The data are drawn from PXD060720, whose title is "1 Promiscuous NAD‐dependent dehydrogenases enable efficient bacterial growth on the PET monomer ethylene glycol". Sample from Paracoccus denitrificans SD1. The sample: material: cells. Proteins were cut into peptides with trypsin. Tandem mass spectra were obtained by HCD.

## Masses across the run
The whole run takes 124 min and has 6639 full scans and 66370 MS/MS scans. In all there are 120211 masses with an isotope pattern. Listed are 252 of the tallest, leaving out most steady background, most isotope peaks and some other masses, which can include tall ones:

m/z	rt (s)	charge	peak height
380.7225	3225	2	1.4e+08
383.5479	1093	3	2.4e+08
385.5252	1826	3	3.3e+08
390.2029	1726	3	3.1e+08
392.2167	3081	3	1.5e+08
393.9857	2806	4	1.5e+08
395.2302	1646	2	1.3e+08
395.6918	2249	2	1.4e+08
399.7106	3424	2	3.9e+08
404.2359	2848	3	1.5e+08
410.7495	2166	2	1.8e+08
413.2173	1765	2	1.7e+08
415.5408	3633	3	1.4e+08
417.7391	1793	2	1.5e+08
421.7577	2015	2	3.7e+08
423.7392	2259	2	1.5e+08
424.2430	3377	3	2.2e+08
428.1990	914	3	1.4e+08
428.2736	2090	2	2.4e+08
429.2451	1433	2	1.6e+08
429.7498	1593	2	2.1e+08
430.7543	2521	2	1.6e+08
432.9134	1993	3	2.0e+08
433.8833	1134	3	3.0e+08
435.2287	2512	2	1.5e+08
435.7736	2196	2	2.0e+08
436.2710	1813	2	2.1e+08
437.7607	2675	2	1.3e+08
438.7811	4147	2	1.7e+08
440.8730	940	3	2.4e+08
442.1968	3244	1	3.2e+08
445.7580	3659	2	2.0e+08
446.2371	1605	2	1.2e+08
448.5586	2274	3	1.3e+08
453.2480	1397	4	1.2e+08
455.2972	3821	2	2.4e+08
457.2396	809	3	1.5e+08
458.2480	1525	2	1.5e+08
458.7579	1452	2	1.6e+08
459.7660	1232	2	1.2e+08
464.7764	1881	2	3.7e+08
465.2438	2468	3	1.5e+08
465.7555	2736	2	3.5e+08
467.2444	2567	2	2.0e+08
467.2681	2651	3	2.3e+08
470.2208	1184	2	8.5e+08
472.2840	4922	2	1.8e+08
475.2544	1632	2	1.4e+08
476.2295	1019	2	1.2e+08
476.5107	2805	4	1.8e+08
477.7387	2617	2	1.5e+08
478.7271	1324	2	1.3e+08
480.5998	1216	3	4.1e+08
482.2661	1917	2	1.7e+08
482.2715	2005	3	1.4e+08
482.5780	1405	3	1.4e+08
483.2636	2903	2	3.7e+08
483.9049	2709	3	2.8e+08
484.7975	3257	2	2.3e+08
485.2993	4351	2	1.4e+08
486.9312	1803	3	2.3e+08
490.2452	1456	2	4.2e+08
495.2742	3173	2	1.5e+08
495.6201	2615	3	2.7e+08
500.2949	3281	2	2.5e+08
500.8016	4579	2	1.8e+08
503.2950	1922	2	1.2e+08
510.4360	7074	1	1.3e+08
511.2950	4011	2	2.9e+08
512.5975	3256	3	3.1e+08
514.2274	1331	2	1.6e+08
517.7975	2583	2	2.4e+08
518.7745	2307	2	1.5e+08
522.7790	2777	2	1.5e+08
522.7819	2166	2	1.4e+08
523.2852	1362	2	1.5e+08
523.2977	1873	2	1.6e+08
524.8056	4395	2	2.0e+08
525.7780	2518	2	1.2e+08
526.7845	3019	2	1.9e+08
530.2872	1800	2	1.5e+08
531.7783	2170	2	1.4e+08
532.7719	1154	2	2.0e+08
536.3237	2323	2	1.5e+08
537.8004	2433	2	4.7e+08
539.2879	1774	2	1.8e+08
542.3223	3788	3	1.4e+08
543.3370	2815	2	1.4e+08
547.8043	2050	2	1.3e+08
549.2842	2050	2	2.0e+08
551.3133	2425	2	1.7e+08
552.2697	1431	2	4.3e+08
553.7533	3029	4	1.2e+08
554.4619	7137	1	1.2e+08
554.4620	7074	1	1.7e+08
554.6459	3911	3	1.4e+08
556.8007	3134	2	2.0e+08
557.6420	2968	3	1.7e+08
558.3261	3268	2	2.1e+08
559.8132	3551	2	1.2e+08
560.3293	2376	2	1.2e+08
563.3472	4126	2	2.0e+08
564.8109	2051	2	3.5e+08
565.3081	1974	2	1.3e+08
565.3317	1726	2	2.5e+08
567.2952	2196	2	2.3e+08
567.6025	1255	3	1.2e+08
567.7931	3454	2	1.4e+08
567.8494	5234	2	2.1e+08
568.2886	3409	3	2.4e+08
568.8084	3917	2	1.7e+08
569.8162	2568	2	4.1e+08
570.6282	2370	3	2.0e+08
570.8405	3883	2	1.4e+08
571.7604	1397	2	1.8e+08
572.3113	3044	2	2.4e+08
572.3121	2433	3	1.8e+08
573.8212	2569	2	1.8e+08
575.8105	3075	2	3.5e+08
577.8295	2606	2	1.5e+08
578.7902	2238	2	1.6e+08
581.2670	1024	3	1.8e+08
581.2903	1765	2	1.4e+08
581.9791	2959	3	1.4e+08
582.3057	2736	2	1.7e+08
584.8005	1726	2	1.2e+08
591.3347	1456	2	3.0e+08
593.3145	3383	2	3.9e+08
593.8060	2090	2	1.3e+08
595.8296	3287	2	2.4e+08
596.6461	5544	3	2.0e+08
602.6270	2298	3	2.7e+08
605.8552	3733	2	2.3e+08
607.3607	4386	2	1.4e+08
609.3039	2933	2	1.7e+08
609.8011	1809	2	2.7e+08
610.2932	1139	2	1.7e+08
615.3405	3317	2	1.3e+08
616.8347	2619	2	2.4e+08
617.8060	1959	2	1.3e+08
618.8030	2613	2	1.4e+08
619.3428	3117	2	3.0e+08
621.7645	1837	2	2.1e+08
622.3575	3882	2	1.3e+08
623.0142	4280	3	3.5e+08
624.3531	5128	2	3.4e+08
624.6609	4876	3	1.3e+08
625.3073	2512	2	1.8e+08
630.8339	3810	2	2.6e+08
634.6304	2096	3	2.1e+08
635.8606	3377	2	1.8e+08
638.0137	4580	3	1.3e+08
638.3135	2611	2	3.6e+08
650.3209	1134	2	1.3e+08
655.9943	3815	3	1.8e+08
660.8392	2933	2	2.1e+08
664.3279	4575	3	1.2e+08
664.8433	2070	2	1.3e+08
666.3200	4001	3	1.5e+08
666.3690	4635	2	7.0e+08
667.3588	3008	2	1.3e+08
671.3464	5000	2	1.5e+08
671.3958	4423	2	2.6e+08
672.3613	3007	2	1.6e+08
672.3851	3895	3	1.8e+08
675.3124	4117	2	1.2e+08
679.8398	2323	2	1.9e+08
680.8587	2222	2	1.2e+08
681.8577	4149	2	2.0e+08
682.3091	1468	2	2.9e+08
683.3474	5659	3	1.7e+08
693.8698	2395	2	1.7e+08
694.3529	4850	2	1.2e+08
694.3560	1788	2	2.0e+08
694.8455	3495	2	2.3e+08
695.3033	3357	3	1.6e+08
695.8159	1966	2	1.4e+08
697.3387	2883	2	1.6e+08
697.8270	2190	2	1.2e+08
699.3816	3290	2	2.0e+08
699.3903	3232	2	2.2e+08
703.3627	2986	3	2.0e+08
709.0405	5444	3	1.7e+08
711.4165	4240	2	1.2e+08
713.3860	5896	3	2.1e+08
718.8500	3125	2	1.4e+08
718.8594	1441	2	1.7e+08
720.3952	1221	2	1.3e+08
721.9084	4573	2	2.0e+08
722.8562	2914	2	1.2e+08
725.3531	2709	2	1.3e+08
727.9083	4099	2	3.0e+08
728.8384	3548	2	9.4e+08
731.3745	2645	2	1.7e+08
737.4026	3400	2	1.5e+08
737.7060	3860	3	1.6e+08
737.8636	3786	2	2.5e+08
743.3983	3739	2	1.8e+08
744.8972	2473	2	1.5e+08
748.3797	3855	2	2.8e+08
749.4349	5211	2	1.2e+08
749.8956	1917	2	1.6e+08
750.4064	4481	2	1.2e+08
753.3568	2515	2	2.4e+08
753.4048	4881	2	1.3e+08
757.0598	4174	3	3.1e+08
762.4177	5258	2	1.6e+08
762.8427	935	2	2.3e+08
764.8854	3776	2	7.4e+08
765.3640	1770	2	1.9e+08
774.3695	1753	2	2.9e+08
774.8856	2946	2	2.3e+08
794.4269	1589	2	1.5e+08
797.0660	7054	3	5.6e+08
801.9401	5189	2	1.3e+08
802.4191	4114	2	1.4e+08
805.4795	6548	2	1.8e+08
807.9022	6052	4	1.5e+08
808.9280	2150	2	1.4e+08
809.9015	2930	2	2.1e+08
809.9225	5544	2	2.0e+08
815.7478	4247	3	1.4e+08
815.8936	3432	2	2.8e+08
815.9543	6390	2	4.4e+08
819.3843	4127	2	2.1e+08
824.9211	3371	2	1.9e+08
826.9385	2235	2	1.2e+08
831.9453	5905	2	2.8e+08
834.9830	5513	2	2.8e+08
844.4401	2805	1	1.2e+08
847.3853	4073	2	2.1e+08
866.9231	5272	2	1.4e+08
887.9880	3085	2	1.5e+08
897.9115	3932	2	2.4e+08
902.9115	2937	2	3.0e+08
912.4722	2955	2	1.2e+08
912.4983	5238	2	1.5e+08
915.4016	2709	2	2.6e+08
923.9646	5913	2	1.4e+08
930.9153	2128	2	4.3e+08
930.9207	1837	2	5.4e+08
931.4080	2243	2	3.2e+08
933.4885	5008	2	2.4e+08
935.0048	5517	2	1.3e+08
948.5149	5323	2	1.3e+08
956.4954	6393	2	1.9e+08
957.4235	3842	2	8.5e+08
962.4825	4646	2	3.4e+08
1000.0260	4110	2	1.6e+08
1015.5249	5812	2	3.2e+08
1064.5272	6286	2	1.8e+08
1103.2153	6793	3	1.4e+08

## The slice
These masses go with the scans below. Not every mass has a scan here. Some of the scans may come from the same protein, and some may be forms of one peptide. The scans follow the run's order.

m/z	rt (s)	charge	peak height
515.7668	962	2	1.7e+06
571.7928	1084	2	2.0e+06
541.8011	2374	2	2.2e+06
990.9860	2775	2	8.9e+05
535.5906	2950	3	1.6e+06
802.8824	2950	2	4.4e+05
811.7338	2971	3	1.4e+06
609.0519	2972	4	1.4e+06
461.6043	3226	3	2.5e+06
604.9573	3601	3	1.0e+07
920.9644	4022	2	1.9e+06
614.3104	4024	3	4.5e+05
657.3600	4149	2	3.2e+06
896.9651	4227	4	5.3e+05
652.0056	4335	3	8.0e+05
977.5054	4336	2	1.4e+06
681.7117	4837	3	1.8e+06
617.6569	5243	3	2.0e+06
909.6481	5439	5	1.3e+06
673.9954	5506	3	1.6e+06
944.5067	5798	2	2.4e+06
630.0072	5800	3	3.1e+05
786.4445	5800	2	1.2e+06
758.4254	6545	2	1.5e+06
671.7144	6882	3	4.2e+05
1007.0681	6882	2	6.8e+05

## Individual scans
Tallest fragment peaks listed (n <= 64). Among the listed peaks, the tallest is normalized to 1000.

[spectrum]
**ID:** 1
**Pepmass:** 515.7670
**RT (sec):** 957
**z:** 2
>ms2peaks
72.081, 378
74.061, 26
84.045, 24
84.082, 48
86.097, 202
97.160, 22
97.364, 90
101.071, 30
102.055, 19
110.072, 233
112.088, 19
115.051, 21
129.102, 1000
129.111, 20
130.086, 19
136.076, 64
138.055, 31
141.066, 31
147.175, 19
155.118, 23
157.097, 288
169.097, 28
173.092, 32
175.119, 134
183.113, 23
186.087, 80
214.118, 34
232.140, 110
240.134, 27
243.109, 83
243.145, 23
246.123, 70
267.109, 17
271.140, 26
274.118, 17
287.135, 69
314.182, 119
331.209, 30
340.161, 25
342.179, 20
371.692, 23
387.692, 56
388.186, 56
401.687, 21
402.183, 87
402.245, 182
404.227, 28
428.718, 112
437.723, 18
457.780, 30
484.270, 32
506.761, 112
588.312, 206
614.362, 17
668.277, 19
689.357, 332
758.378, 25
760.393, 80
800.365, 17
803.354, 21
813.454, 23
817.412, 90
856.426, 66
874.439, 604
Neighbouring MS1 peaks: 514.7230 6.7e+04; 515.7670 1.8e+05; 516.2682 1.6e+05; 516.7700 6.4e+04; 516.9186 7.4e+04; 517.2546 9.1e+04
Putative IDs:
* GVGGATADAVGR: 99%
Explained peaks: 129.102 -> a2; 874.439 -> y10; 72.081 -> imm. V; 689.357 -> y7; 157.097 -> b2; 588.312 -> y6; 402.245 -> y4; 175.119 -> y1; 314.182 -> y3-NH3; 506.761 -> precursor-H2O^2+; 428.718 -> y10-H2O^2+; 232.140 -> y2; 817.412 -> y9; 760.393 -> y8; 186.087 -> int(GGA); 287.135 -> int(GGAT); 214.118 -> b3; 173.092 -> int(AT); 331.209 -> y3; 74.061 -> imm. T; 271.140 -> b4; 243.145 -> a4; 371.692 -> y8-H2O^2+; 115.051 -> int(GG); 342.179 -> b5; 112.088 -> imm. R-NH3; 437.723 -> y10^2+

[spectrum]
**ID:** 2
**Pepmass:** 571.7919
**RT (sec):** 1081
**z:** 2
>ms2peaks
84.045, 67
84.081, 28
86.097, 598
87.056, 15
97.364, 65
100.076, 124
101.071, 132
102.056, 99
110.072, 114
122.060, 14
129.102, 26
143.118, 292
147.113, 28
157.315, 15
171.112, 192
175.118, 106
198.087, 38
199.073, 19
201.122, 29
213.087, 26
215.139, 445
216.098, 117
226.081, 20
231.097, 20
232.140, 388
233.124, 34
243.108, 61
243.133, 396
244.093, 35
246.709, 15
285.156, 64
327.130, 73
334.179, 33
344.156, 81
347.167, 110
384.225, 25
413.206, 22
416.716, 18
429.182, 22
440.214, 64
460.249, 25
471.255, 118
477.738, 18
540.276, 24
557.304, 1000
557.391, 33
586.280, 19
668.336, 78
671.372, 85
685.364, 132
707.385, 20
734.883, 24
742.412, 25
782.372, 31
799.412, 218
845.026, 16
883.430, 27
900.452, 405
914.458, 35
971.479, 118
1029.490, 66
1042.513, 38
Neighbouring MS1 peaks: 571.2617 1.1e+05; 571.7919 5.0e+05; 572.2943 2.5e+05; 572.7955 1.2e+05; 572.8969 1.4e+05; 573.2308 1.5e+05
Putative IDs:
* LETNQPIDGR: 99%
Explained peaks: 557.304 -> y5; 86.097 -> imm. L/I; 215.139 -> a2; 900.452 -> y8; 243.133 -> b2; 232.140 -> y2; 799.412 -> y7; 685.364 -> y6; 101.071 -> imm. Q; 216.098 -> int(TN); 347.167 -> y3; 175.118 -> y1; 102.056 -> imm. E; 344.156 -> int(TNQ); 668.336 -> y6-NH3; 84.045 -> imm. E-H2O; 1029.490 -> y9; 440.214 -> b4-H2O; 243.108 -> int(NQ); 198.087 -> int(TN-H2O); 334.179 -> y6-H2O^2+; 782.372 -> y7-NH3; 883.430 -> y8-NH3; 213.087 -> int(ET-H2O); 460.249 -> y4; 540.276 -> y5-NH3; 231.097 -> int(ET); 586.280 -> b5; 87.056 -> imm. N

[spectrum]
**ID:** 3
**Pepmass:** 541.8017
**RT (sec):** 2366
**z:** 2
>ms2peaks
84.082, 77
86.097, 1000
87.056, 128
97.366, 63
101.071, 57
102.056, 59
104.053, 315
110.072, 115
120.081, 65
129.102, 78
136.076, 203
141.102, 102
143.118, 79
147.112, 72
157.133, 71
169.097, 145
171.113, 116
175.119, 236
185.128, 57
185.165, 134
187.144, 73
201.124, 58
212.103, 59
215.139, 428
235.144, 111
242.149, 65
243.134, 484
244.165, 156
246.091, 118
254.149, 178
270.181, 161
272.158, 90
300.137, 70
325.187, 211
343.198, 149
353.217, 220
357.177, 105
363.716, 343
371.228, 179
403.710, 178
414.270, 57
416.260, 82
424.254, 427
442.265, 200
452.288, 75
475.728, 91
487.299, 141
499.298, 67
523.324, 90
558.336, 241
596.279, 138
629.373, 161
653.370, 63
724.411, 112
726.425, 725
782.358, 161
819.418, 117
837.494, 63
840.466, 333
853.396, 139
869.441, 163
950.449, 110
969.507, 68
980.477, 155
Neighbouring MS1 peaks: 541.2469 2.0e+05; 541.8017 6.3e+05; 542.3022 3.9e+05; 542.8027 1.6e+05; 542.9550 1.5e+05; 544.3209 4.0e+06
Putative IDs:
* LENPAAALQR: 99%
Explained peaks: 86.097 -> imm. L/I; 726.425 -> y7; 243.134 -> b2; 215.139 -> a2; 424.254 -> int(PAAAL); 363.716 -> y7^2+; 840.466 -> y8; 558.336 -> y5; 175.119 -> y1; 629.373 -> y6; 169.097 -> int(PA); 487.299 -> y4; 87.056 -> imm. N; 357.177 -> b3; 141.102 -> int(PA-CO); 416.260 -> y3; 157.133 -> int(AL-CO); 969.507 -> y9; 242.149 -> int(LQ); 102.056 -> imm. E; 212.103 -> int(NP); 101.071 -> imm. Q; 185.128 -> int(AL)
Probably co-isolated: MPAWSYGNR, 2+, precursor 541.25. Ions: 300.137 -> b3; 596.279 -> y5; 782.358 -> y6; 853.396 -> y7; 950.449 -> y8

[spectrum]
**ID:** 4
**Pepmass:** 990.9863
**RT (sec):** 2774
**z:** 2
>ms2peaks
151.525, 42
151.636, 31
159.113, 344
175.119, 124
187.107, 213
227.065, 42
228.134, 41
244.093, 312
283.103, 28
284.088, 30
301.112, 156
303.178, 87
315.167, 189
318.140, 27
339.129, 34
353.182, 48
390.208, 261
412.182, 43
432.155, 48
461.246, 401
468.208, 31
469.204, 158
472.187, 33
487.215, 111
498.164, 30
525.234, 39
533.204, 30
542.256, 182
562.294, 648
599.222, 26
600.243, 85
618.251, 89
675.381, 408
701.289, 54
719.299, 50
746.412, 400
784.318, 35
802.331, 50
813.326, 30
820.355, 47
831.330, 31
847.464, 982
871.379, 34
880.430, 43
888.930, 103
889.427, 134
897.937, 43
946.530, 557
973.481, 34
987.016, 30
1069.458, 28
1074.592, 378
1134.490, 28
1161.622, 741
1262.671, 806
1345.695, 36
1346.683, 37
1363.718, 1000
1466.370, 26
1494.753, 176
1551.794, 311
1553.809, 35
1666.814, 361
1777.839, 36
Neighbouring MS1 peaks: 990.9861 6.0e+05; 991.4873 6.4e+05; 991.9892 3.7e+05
Putative IDs:
* SVQDGMTTSQVTALTASQR: 99%
Explained peaks: 1363.718 -> y13; 847.464 -> y8; 1262.671 -> y12; 1161.622 -> y11; 562.294 -> y5; 946.530 -> y9; 675.381 -> y6; 461.246 -> y4; 746.412 -> y7; 1074.592 -> y10; 1666.814 -> y16; 159.113 -> a2; 244.093 -> int(QD); 1551.794 -> y15; 390.208 -> y3; 187.107 -> b2; 315.167 -> b3; 1494.753 -> y14; 469.204 -> b5-H2O; 301.112 -> int(QDG); 889.427 -> y17-NH3^2+; 175.119 -> y1; 487.215 -> b5; 888.930 -> y17-H2O^2+; 618.251 -> b6; 303.178 -> y2; 600.243 -> b6-H2O; 701.289 -> b7-H2O; 719.299 -> b7; 802.331 -> b8-H2O; 432.155 -> int(QDGM); 820.355 -> b8; 897.937 -> y17^2+; 412.182 -> b4-H2O; 228.134 -> int(VQ); 1346.683 -> y13-NH3; 1345.695 -> y13-H2O; 1777.839 -> y17-NH3

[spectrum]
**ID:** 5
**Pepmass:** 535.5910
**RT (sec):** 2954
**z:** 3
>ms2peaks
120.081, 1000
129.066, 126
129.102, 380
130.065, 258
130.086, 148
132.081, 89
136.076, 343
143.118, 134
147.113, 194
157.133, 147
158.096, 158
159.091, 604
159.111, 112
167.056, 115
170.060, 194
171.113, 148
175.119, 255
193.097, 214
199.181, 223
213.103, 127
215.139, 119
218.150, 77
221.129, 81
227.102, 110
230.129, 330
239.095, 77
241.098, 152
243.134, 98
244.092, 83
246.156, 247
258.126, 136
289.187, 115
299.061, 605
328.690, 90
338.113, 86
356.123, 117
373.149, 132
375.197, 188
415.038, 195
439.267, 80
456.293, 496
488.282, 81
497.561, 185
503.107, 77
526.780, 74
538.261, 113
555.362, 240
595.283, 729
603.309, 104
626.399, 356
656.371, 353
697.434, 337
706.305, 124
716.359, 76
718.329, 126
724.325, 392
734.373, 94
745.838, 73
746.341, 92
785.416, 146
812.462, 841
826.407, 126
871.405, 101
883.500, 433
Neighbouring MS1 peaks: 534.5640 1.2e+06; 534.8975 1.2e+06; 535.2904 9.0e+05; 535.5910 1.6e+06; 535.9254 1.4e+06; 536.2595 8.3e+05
Putative IDs:
* LKDFETFEGYEAR: 99%
Explained peaks: 120.081 -> imm. F; 595.283 -> y5; 724.325 -> y6; 136.076 -> imm. Y; 175.119 -> y1; 246.156 -> y2; 375.197 -> y3; 538.261 -> y4; 734.373 -> b6; 746.341 -> y12^2+; 716.359 -> b6-H2O

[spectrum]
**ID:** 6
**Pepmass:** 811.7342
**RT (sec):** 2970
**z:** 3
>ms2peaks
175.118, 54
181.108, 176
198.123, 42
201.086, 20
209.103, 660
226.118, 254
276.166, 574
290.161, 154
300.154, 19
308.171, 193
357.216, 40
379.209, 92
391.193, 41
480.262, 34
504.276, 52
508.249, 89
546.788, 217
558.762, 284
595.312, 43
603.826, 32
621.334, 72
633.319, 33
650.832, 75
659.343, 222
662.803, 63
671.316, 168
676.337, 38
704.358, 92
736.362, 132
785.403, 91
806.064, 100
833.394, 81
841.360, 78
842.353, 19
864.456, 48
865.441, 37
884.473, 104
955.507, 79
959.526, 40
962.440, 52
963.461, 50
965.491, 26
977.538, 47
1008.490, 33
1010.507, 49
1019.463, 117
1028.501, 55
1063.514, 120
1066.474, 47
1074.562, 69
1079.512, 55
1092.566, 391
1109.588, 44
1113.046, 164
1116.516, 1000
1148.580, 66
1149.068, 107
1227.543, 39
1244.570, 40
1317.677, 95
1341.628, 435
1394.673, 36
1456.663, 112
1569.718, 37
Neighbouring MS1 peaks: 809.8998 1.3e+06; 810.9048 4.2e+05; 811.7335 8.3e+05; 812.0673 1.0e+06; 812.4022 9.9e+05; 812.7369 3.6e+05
Putative IDs:
* HAVAELDKLDPQPGEEAELDTR: 99%
Explained peaks: 1116.516 -> y10; 209.103 -> b2; 276.166 -> y2; 1341.628 -> y12; 1092.566 -> b10; 558.762 -> y10^2+; 226.118 -> int(PQ); 659.343 -> b12^2+; 546.788 -> b10^2+; 308.171 -> b3; 181.108 -> a2; 671.316 -> y12^2+; 1113.046 -> y20^2+; 290.161 -> b3-H2O; 736.362 -> b7; 1063.514 -> y19^2+; 1019.463 -> y9; 1456.663 -> y13; 806.064 -> precursor-NH3^3+; 1317.677 -> b12; 379.209 -> b4; 704.358 -> y6; 508.249 -> b5; 833.394 -> y7; 650.832 -> b12-NH3^2+; 621.334 -> b6; 1074.562 -> b10-H2O; 1148.580 -> y21^2+; 662.803 -> y12-NH3^2+; 1079.512 -> b20^2+; 175.118 -> y1; 504.276 -> y4; 962.440 -> y8; 864.456 -> b8; 977.538 -> b9; 595.312 -> b11^2+; 198.123 -> int(PQ-CO); 391.193 -> y3; 1244.570 -> y11; 959.526 -> b9-H2O; 1227.543 -> y11-NH3; 1569.718 -> y14; 480.262 -> b9-H2O^2+; 633.319 -> y5; 201.086 -> int(AE); 300.154 -> int(VAE)

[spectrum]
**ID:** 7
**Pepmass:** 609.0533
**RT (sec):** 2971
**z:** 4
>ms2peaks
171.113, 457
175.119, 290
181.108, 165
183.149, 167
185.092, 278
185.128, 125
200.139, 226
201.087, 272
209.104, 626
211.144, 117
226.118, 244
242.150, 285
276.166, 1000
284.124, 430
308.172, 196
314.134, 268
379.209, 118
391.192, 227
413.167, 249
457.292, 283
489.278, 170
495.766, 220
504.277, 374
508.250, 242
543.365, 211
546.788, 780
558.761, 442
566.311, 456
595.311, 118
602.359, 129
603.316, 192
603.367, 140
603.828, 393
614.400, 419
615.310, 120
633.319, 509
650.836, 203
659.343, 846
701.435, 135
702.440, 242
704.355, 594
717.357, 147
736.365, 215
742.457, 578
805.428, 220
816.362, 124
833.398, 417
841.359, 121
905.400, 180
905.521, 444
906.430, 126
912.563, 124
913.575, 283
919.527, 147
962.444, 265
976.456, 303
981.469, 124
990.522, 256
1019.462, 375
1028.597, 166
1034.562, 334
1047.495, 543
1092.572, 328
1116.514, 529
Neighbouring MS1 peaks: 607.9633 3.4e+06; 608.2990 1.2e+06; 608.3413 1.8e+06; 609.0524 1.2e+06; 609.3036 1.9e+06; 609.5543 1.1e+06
Same neutral mass as scan 6, at another charge and at about the same time. Shared peaks include scan 6's y4, y5, y6, y7, y8, y9, y10 and y10^2+.
Putative IDs:
* HAVAELDKLDPQPGEEAELDTR: 99%
Explained peaks: 276.166 -> y2; 659.343 -> b12^2+; 546.788 -> b10^2+; 209.104 -> b2; 704.355 -> y6; 1116.514 -> y10; 633.319 -> y5; 171.113 -> int(AV); 558.761 -> y10^2+; 284.124 -> int(PGE); 833.398 -> y7; 1019.462 -> y9; 504.277 -> y4; 1092.572 -> b10; 175.119 -> y1; 242.150 -> int(AVA); 201.087 -> int(AE); 962.444 -> y8; 413.167 -> int(PGEE); 226.118 -> int(PQ); 508.250 -> b5; 391.192 -> y3; 736.365 -> b7; 650.836 -> b12-NH3^2+; 308.172 -> b3; 489.278 -> b9^2+; 181.108 -> a2; 615.310 -> y5-H2O; 595.311 -> b11^2+; 379.209 -> b4

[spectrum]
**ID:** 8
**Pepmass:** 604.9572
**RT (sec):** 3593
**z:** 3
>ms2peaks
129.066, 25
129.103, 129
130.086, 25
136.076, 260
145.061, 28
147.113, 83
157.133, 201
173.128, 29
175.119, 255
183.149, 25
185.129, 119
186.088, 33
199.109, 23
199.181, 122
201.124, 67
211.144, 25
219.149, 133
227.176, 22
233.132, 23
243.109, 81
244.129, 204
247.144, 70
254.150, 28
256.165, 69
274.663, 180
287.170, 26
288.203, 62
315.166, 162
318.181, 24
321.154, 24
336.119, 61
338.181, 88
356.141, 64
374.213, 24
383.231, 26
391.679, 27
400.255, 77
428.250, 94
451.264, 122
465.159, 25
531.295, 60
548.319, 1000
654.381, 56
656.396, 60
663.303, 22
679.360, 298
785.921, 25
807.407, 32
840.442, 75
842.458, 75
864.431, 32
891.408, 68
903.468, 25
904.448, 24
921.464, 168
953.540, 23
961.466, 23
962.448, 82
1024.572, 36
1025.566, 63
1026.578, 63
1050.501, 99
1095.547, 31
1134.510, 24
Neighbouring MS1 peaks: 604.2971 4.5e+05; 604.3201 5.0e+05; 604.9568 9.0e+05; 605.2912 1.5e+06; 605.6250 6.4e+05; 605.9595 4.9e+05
Putative IDs: unidentified

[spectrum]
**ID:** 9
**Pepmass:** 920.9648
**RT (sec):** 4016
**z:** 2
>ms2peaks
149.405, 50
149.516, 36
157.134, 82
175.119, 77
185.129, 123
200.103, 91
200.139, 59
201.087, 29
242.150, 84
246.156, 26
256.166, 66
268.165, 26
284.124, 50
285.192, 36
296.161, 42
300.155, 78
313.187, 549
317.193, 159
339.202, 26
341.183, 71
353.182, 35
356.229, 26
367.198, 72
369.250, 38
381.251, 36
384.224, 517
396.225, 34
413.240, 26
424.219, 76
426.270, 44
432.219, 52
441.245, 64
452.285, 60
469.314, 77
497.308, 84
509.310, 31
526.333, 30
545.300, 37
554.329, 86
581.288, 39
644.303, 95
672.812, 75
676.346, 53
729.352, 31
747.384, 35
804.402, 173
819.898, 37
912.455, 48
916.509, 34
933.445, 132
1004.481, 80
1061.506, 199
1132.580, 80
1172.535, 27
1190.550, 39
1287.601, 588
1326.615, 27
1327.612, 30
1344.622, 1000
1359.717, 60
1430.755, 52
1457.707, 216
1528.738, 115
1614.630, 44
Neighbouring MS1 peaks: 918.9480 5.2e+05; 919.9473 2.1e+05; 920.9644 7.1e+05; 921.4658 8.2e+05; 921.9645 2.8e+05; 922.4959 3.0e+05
Putative IDs:
* ALQALGPEGAEGAMLDAAR: 99%
Explained peaks: 1344.622 -> y14; 1287.601 -> y13; 313.187 -> b3; 384.224 -> b4; 1457.707 -> y15; 1061.506 -> y11; 804.402 -> y8; 317.193 -> y3; 933.445 -> y9; 185.129 -> b2; 1528.738 -> y16; 644.303 -> y13^2+; 200.103 -> int(QA); 554.329 -> b6; 242.150 -> int(LQ); 497.308 -> b5; 157.134 -> a2; 1004.481 -> y10; 300.155 -> int(LDA); 175.119 -> y1; 469.314 -> a5; 672.812 -> y14^2+; 367.198 -> b4-NH3; 676.346 -> y6; 432.219 -> y4; 284.124 -> int(GPE); 912.455 -> precursor-NH3^2+; 426.270 -> int(LQAL); 296.161 -> b3-NH3; 1190.550 -> y12; 819.898 -> y17-H2O^2+; 545.300 -> y5; 285.192 -> a3; 747.384 -> y7; 729.352 -> y15^2+; 1327.612 -> y14-H2O isotope; 526.333 -> a6; 201.087 -> int(AE); 1172.535 -> y12-H2O; 1326.615 -> y14-H2O; 356.229 -> a4; 268.165 -> int(LGP); 339.202 -> int(ALGP); 246.156 -> y2

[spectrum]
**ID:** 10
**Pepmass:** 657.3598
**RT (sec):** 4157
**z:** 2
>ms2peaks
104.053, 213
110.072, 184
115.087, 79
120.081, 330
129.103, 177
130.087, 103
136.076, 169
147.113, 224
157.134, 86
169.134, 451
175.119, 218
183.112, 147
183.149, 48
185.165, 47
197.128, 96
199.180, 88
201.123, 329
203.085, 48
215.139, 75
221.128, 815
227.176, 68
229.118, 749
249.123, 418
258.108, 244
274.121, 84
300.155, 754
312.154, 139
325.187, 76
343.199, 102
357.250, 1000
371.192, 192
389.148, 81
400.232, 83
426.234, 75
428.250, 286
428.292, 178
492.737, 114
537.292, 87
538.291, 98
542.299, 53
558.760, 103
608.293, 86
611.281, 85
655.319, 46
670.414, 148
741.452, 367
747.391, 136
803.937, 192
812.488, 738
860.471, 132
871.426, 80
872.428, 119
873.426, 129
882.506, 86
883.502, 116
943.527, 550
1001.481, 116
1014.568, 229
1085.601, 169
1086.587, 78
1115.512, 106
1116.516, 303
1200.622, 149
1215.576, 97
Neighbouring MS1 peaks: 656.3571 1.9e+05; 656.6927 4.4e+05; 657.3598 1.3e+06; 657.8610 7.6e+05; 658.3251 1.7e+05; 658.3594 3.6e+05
Putative IDs:
* LDAAMAAELAPLK: 99%
Explained peaks: 357.250 -> y3; 300.155 -> b3; 229.118 -> b2; 812.488 -> y8; 943.527 -> y9; 741.452 -> y7; 201.123 -> a2; 258.108 -> int(DAA); 1014.568 -> y10; 147.113 -> y1; 104.053 -> imm. M; 371.192 -> b4; 129.103 -> y1-H2O; 1085.601 -> y11; 1200.622 -> y12; 670.414 -> y6; 130.087 -> y1-NH3; 343.199 -> a4; 274.121 -> int(AAM); 389.148 -> int(DAAM); 203.085 -> int(AM)

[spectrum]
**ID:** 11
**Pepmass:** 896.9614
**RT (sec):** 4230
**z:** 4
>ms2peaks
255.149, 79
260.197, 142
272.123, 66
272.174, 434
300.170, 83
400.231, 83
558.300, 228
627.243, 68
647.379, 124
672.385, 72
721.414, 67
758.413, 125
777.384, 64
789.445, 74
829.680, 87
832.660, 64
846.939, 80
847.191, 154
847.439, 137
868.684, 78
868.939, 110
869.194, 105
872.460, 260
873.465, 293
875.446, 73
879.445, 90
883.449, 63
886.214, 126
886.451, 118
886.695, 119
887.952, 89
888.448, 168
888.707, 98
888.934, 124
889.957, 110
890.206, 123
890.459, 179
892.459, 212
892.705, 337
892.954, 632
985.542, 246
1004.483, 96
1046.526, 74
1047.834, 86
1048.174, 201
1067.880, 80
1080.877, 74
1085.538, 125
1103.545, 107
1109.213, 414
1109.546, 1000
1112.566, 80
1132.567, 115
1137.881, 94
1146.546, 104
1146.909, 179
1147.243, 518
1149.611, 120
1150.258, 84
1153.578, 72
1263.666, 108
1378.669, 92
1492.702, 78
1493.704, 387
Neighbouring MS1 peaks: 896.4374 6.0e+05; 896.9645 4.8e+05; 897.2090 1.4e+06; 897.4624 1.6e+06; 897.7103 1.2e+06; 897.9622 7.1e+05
Putative IDs: not identified

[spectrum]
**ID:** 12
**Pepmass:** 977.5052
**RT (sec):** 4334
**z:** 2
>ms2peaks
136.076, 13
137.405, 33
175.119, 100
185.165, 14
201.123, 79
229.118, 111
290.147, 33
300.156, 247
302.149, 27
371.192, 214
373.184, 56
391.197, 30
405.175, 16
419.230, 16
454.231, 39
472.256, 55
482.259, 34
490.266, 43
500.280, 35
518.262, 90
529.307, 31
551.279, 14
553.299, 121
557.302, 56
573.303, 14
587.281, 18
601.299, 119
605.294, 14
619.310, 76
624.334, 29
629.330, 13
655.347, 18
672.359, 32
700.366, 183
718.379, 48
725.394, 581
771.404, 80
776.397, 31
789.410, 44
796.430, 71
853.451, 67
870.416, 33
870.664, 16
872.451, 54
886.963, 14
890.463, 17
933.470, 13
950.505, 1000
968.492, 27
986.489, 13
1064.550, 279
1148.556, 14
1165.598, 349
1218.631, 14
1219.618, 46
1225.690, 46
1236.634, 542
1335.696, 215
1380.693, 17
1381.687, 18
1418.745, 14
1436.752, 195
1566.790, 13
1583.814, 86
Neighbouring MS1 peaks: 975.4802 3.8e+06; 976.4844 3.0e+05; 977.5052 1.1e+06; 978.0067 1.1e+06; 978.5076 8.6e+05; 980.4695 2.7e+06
Putative IDs:
* DIAAFTVATNPGAPAGPLDR: 99%
Explained peaks: 950.505 -> y10; 725.394 -> y7; 1236.634 -> y13; 1165.598 -> y12; 1064.550 -> y11; 300.156 -> b3; 1335.696 -> y14; 371.192 -> b4; 1436.752 -> y15; 700.366 -> b7-H2O; 601.299 -> b6-H2O; 229.118 -> b2; 175.119 -> y1; 518.262 -> b5; 1583.814 -> y16; 771.404 -> b8-H2O; 201.123 -> a2; 619.310 -> b6; 796.430 -> y8; 853.451 -> y9; 557.302 -> y5; 872.451 -> b9-H2O; 718.379 -> b7; 1219.618 -> y13-NH3; 789.410 -> b8; 490.266 -> a5; 500.280 -> y4; 290.147 -> y2; 391.197 -> int(AAFT); 968.492 -> precursor-H2O^2+; 1381.687 -> b15-NH3 isotope; 890.463 -> b9; 1380.693 -> b15-NH3; 419.230 -> int(AFTV); 1418.745 -> y15-H2O; 1218.631 -> y13-H2O; 551.279 -> int(PAGPLD); 986.489 -> b10-H2O; 933.470 -> y10-NH3; 1566.790 -> y16-NH3

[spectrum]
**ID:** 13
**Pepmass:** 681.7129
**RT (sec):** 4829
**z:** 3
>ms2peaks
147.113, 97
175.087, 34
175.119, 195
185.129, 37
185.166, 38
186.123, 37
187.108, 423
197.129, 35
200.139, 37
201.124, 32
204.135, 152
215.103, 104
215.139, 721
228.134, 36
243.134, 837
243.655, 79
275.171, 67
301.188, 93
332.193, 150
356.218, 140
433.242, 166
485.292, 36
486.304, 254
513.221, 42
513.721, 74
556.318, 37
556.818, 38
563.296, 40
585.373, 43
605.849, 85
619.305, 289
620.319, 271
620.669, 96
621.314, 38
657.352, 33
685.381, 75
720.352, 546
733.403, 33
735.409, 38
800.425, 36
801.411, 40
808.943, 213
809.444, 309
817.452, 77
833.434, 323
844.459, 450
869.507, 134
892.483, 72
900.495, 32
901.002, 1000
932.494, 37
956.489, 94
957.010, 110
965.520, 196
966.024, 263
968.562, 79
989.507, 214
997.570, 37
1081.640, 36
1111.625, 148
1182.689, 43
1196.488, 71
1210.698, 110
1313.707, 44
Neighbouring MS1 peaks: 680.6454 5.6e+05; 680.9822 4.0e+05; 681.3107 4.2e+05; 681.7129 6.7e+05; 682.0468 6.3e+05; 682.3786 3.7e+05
Putative IDs:
* LELAFRPGLNVLTGETGAGK: 99%
Explained peaks: 901.002 -> y18^2+; 243.134 -> b2; 215.139 -> a2; 720.352 -> y8; 844.459 -> y17^2+; 187.108 -> y2-NH3; 833.434 -> y9; 809.444 -> y16^2+ isotope; 619.305 -> y7; 966.024 -> y19^2+ isotope; 808.943 -> y16^2+; 965.520 -> y19^2+; 433.242 -> y5; 204.135 -> y2; 332.193 -> y4; 1111.625 -> b10; 356.218 -> b3; 957.010 -> y19-NH3^2+; 1210.698 -> b11; 147.113 -> y1; 605.849 -> b11^2+; 892.483 -> y18-NH3^2+; 275.171 -> y3; 1313.707 -> y14; 556.818 -> b10^2+ isotope; 735.409 -> y15^2+; 997.570 -> b9; 185.129 -> int(LA); 186.123 -> y2-H2O; 556.318 -> b10^2+; 932.494 -> y10; 200.139 -> int(LN-CO); 228.134 -> int(LN); 800.425 -> y16-NH3^2+; 657.352 -> y14^2+

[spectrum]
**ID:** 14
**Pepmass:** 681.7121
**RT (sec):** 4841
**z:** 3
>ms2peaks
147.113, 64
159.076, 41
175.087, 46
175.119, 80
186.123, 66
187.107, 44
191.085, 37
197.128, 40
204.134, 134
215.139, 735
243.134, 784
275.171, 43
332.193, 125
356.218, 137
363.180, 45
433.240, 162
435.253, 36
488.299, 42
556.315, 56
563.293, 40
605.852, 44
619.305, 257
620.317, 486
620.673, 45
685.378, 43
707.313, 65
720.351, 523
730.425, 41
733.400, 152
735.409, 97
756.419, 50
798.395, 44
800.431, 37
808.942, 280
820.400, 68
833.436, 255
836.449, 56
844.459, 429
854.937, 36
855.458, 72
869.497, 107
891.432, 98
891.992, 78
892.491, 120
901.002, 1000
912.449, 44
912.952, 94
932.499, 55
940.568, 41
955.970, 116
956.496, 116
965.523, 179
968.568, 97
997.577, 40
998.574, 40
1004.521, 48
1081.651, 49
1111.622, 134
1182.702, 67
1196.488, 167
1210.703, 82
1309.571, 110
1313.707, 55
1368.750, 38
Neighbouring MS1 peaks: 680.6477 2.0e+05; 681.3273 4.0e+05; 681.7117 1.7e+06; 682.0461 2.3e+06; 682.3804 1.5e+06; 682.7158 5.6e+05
Same precursor as scan 13 and at about the same time. Shared peaks include scan 13's y9, y10, y14, y15^2+, y16^2+, y17^2+, y18^2+ and y19^2+.
Putative IDs:
* LELAFRPGLNVLTGETGAGK: 99%
Explained peaks: 901.002 -> y18^2+; 243.134 -> b2; 215.139 -> a2; 720.351 -> y8; 844.459 -> y17^2+; 808.942 -> y16^2+; 619.305 -> y7; 833.436 -> y9; 965.523 -> y19^2+; 433.240 -> y5; 356.218 -> b3; 1111.622 -> b10; 204.134 -> y2; 332.193 -> y4; 892.491 -> y18-NH3^2+; 735.409 -> y15^2+; 1210.703 -> b11; 891.992 -> y18-H2O^2+; 1182.702 -> a11; 186.123 -> y2-H2O; 147.113 -> y1; 556.315 -> b10^2+; 932.499 -> y10; 1313.707 -> y14; 605.852 -> b11^2+; 187.107 -> y2-NH3; 275.171 -> y3; 488.299 -> int(LAFR); 730.425 -> b6; 159.076 -> int(TG); 998.574 -> b9 isotope; 997.577 -> b9; 800.431 -> y16-NH3^2+

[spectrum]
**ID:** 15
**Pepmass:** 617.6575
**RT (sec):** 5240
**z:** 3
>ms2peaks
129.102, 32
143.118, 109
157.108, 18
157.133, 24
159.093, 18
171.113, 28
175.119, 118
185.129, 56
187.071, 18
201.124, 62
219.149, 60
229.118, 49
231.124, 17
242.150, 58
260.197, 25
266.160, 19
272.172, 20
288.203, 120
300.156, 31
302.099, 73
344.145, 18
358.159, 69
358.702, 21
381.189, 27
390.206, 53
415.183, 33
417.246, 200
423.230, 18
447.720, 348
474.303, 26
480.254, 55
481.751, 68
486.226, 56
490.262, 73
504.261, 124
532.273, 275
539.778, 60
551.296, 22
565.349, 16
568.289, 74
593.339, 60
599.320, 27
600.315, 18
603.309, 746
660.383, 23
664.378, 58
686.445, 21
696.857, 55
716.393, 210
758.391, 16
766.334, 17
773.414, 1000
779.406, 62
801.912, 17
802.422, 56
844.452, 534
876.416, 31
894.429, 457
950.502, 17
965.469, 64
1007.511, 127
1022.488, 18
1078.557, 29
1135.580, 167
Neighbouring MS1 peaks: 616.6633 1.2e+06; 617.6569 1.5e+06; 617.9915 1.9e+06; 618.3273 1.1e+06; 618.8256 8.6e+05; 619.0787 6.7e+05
Putative IDs:
* KHDVLADDLAGLADELR: 99%
Explained peaks: 773.414 -> y7; 603.309 -> y5; 844.452 -> y8; 894.429 -> b8; 447.720 -> b8^2+; 532.273 -> y4; 716.393 -> y6; 417.246 -> y3; 1135.580 -> b11; 1007.511 -> b9; 504.261 -> b9^2+; 288.203 -> y2; 175.119 -> y1; 143.118 -> int(GL-CO); 568.289 -> b11^2+; 302.099 -> int(ADD); 358.159 -> int(DEL); 201.124 -> int(DL-CO); 779.406 -> b7; 539.778 -> b10^2+; 593.339 -> b5; 242.150 -> int(LAG); 664.378 -> b6; 185.129 -> int(LA); 480.254 -> b4; 390.206 -> b7^2+; 229.118 -> int(DL); 415.183 -> int(LADD); 876.416 -> b8-H2O; 300.156 -> int(LAD); 1078.557 -> b10; 171.113 -> int(GL); 381.189 -> b3; 157.133 -> int(LA-CO); 358.702 -> y6^2+; 266.160 -> b2; 157.108 -> y1-H2O; 187.071 -> int(AD); 344.145 -> int(DDL); 565.349 -> a5

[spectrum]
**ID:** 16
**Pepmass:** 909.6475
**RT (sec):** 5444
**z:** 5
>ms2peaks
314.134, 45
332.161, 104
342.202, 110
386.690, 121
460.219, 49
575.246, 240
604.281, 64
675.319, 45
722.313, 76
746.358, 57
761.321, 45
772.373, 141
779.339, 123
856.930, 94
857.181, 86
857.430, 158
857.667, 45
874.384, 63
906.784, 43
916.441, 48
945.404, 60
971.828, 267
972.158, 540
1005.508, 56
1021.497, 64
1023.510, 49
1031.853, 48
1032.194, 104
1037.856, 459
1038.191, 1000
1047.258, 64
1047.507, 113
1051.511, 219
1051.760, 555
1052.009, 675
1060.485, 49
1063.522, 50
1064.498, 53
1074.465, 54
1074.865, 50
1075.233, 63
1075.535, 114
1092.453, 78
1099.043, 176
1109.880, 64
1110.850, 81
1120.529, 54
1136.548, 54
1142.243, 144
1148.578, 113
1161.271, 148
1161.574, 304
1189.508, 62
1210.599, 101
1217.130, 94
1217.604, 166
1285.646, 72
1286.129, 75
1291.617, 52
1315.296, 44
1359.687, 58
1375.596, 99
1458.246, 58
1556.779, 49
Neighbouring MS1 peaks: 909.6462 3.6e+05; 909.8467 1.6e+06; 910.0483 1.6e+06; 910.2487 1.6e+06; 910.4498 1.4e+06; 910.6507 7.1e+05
Putative IDs: unassigned

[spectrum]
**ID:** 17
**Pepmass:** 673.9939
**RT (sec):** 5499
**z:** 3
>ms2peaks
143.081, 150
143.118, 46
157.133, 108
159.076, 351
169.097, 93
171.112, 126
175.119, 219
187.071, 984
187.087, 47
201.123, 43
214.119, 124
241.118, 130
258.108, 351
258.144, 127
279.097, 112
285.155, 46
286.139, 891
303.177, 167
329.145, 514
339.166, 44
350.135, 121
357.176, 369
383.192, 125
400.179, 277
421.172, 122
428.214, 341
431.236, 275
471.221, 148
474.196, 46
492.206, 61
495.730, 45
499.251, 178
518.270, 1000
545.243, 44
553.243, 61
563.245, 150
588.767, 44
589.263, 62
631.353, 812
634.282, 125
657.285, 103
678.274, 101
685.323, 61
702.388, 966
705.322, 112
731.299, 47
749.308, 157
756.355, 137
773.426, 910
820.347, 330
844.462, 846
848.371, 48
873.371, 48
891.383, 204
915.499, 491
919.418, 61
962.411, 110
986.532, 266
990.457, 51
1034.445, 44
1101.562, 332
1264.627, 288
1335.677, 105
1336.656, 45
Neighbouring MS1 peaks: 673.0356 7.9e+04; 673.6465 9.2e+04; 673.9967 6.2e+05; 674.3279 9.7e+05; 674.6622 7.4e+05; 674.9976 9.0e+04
Putative IDs:
* DAVAAADAAYDAAAAALSQQR: 99%
Explained peaks: 518.270 -> y4; 187.071 -> b2; 702.388 -> y6; 773.426 -> y7; 286.139 -> b3; 844.462 -> y8; 631.353 -> y5; 329.145 -> int(AAAD); 915.499 -> y9; 357.176 -> b4; 159.076 -> a2; 258.108 -> int(AAD); 428.214 -> b5; 1101.562 -> y11; 1264.627 -> y12; 431.236 -> y3; 986.532 -> y10; 175.119 -> y1; 499.251 -> b6; 303.177 -> y2; 143.081 -> int(AA); 756.355 -> b9; 258.144 -> a3; 171.112 -> int(AV); 214.119 -> int(AAA); 421.172 -> int(DAAY); 350.135 -> int(AYD); 279.097 -> int(YD); 1335.677 -> y13; 919.418 -> b10; 285.155 -> int(AAAA); 143.118 -> int(AV-CO); 339.166 -> b4-H2O; 1034.445 -> b11; 201.123 -> int(LS)

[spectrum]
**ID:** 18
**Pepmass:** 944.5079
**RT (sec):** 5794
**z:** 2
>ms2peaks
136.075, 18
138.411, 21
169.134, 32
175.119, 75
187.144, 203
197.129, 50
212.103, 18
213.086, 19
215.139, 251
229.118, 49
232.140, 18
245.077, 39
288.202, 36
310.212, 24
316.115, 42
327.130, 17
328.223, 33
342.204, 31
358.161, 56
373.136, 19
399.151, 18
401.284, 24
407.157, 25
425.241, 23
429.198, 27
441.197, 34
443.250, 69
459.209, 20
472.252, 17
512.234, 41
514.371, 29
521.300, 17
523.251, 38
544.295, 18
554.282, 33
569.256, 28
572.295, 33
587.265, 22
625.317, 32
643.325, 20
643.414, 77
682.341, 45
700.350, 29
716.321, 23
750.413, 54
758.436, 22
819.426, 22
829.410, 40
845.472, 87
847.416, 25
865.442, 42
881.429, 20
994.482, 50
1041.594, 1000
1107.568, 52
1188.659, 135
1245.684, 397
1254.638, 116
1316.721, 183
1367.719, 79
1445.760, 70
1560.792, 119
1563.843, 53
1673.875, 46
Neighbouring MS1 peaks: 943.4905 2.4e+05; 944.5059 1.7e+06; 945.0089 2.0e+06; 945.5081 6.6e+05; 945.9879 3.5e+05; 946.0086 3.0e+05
Putative IDs:
* TLLDEAGFPVSDELIIR: 99%
Explained peaks: 1041.594 -> y9; 1245.684 -> y11; 215.139 -> b2; 187.144 -> a2; 1316.721 -> y12; 1188.659 -> y10; 1560.792 -> y14; 845.472 -> y7; 643.414 -> y5; 175.119 -> y1; 1445.760 -> y13; 443.250 -> b4; 358.161 -> int(LDE); 197.129 -> b2-H2O; 229.118 -> int(LD); 1673.875 -> y15; 682.341 -> b7-H2O; 316.115 -> int(DEA); 829.410 -> b8-H2O; 245.077 -> int(DE); 288.202 -> y2; 328.223 -> b3; 554.282 -> b5-H2O; 572.295 -> b5; 625.317 -> b6-H2O; 342.204 -> int(LLD); 700.350 -> b7; 514.371 -> y4; 429.198 -> int(LDEA); 847.416 -> b8; 401.284 -> y3; 310.212 -> b3-H2O; 425.241 -> b4-H2O; 819.426 -> a8; 758.436 -> y6; 643.325 -> b6; 373.136 -> int(DEAG); 544.295 -> a5; 521.300 -> y9^2+

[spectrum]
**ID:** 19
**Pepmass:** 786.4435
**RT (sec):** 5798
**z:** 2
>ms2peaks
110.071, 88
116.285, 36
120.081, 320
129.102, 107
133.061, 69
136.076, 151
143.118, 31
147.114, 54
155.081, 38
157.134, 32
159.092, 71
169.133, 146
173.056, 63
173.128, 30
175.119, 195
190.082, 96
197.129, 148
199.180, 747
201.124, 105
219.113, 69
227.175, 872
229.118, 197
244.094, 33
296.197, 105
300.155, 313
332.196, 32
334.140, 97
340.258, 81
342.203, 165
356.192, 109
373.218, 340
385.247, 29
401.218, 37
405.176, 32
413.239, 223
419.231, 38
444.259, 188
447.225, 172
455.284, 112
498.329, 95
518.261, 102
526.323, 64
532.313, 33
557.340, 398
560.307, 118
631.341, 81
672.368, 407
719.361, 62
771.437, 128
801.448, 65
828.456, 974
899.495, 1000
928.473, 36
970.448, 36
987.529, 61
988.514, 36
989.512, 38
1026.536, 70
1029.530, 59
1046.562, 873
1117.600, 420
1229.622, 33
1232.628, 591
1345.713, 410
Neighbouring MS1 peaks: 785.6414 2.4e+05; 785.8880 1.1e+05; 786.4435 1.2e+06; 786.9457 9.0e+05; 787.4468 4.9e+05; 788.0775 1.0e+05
Putative IDs:
* LLLDAFAGVDLAPTR: 99%
Explained peaks: 899.495 -> y9; 828.456 -> y8; 1046.562 -> y10; 227.175 -> b2; 199.180 -> a2; 1232.628 -> y12; 1117.600 -> y11; 1345.713 -> y13; 672.368 -> y6; 557.340 -> y5; 373.218 -> y3; 120.081 -> imm. F; 300.155 -> int(LDA); 413.239 -> int(LLDA); 229.118 -> int(LD); 175.119 -> y1; 444.259 -> y4; 447.225 -> int(LDAF); 342.203 -> int(LLD); 771.437 -> y7; 455.284 -> b4; 356.192 -> y3-NH3; 201.124 -> int(LD-CO); 334.140 -> int(DAF); 498.329 -> a5; 340.258 -> b3; 219.113 -> int(AF); 801.448 -> b8; 526.323 -> b5; 1029.530 -> y10-NH3; 405.176 -> int(DAFA)

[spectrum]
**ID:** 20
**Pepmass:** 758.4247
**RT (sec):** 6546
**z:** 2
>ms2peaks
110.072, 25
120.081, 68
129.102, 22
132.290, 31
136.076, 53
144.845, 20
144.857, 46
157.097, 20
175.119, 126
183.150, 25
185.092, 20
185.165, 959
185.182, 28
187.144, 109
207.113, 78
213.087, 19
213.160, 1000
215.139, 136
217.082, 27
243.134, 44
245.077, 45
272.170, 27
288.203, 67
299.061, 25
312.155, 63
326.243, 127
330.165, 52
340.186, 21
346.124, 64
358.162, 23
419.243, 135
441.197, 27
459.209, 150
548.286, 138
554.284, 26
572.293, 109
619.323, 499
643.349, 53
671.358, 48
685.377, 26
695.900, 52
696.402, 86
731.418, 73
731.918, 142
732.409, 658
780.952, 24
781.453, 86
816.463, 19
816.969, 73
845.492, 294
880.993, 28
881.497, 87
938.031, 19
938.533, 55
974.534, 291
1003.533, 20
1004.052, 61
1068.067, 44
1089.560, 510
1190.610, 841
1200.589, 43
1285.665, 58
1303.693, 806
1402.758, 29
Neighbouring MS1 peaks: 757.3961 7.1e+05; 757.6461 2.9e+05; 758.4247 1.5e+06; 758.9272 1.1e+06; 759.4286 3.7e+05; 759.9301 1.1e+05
Putative IDs:
* LVLTDELIAEMLR: 99%
Explained peaks: 213.160 -> b2; 185.165 -> a2; 1190.610 -> y10; 1303.693 -> y11; 732.409 -> y6; 1089.560 -> y9; 619.323 -> y5; 845.492 -> y7; 974.534 -> y8; 459.209 -> int(LTDE); 548.286 -> y4; 215.139 -> int(LT); 419.243 -> y3; 326.243 -> b3; 175.119 -> y1; 187.144 -> int(LT-CO); 288.203 -> y2; 346.124 -> int(TDE); 312.155 -> int(LTD-H2O); 643.349 -> y11-H2O^2+; 330.165 -> int(LTD); 671.358 -> b6; 245.077 -> int(DE); 243.134 -> int(EL); 1402.758 -> y12; 217.082 -> int(TD); 358.162 -> int(DEL)

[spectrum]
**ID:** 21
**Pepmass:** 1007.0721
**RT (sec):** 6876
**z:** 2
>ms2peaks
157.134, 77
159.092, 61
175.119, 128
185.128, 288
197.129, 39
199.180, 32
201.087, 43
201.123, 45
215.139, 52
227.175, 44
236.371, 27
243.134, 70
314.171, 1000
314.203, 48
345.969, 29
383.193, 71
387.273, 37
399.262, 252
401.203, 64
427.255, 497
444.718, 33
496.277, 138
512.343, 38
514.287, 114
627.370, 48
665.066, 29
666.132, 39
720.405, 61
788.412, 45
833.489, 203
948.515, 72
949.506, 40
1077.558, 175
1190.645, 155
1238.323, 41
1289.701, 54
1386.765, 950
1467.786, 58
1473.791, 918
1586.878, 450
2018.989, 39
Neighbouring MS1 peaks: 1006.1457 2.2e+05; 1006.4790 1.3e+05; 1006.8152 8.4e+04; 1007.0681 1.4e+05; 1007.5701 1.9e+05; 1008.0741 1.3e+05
Putative IDs:
* LAEIISPVIEDLGFELVR: 90%
Explained peaks: 314.171 -> b3; 1386.765 -> y12; 1473.791 -> y13; 427.255 -> b4; 1586.878 -> y14; 185.128 -> b2; 399.262 -> a4; 833.489 -> y7; 1077.558 -> y9; 1190.645 -> y10; 175.119 -> y1; 157.134 -> a2; 948.515 -> y8; 243.134 -> int(EI); 720.405 -> y6; 1289.701 -> y11; 215.139 -> int(EI-CO); 627.370 -> b6; 201.123 -> int(IS); 227.175 -> int(II); 201.087 -> int(AE); 197.129 -> int(PV); 387.273 -> y3; 199.180 -> int(II-CO)

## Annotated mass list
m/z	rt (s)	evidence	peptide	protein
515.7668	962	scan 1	GVGGATADAVGR	DNA repair protein RecN (A1BAK4)
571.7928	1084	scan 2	LETNQPIDGR	rimP
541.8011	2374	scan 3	LENPAAALQR	DNA repair protein RecN (A1BAK4)
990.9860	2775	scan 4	SVQDGMTTSQVTALTASQR	DNA repair protein RecN (A1BAK4)
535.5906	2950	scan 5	LKDFETFEGYEAR	rimP
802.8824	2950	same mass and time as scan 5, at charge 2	LKDFETFEGYEAR	rimP
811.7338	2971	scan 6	HAVAELDKLDPQPGEEAELDTR	DNA repair protein RecN (A1BAK4)
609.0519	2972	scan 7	HAVAELDKLDPQPGEEAELDTR	DNA repair protein RecN (A1BAK4)
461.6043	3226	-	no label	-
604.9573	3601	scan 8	no label	-
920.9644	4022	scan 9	ALQALGPEGAEGAMLDAAR	DNA repair protein RecN (A1BAK4)
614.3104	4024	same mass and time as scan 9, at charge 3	ALQALGPEGAEGAMLDAAR	DNA repair protein RecN (A1BAK4)
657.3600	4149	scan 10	LDAAMAAELAPLK	DNA repair protein RecN (A1BAK4)
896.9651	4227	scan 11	no label	-
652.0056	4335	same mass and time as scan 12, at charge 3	DIAAFTVATNPGAPAGPLDR	DNA repair protein RecN (A1BAK4)
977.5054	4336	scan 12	DIAAFTVATNPGAPAGPLDR	DNA repair protein RecN (A1BAK4)
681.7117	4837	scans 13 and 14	LELAFRPGLNVLTGETGAGK	DNA repair protein RecN (A1BAK4)
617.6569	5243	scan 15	KHDVLADDLAGLADELR	DNA repair protein RecN (A1BAK4)
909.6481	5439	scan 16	no label	-
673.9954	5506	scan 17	DAVAAADAAYDAAAAALSQQR	DNA repair protein RecN (A1BAK4)
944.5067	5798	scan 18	TLLDEAGFPVSDELIIR	DNA repair protein RecN (A1BAK4)
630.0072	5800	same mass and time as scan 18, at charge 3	TLLDEAGFPVSDELIIR	DNA repair protein RecN (A1BAK4)
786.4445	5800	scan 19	LLLDAFAGVDLAPTR	DNA repair protein RecN (A1BAK4)
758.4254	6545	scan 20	LVLTDELIAEMLR	rimP
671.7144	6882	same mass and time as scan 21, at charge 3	LAEIISPVIEDLGFELVR	rimP
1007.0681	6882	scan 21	LAEIISPVIEDLGFELVR	rimP

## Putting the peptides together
- Scans 1, 3, 4, 6, 7, 9, 10, 12, 13, 14, 15, 17, 18 and 19: 12 peptides of DNA repair protein RecN (Pden_4484, A1BAK4). These scans cover residues 16-35, 78-94, 144-158, 190-211, 228-246, 259-268, 310-326, 344-364, 371-383, 404-423, 458-469 and 502-520 of its 547 residues.
- Scans 2, 5, 20 and 21: 4 peptides of Ribosome maturation factor RimP (rimP, A1B584). These scans cover residues 14-31, 95-117 and 161-173 of its 206 residues.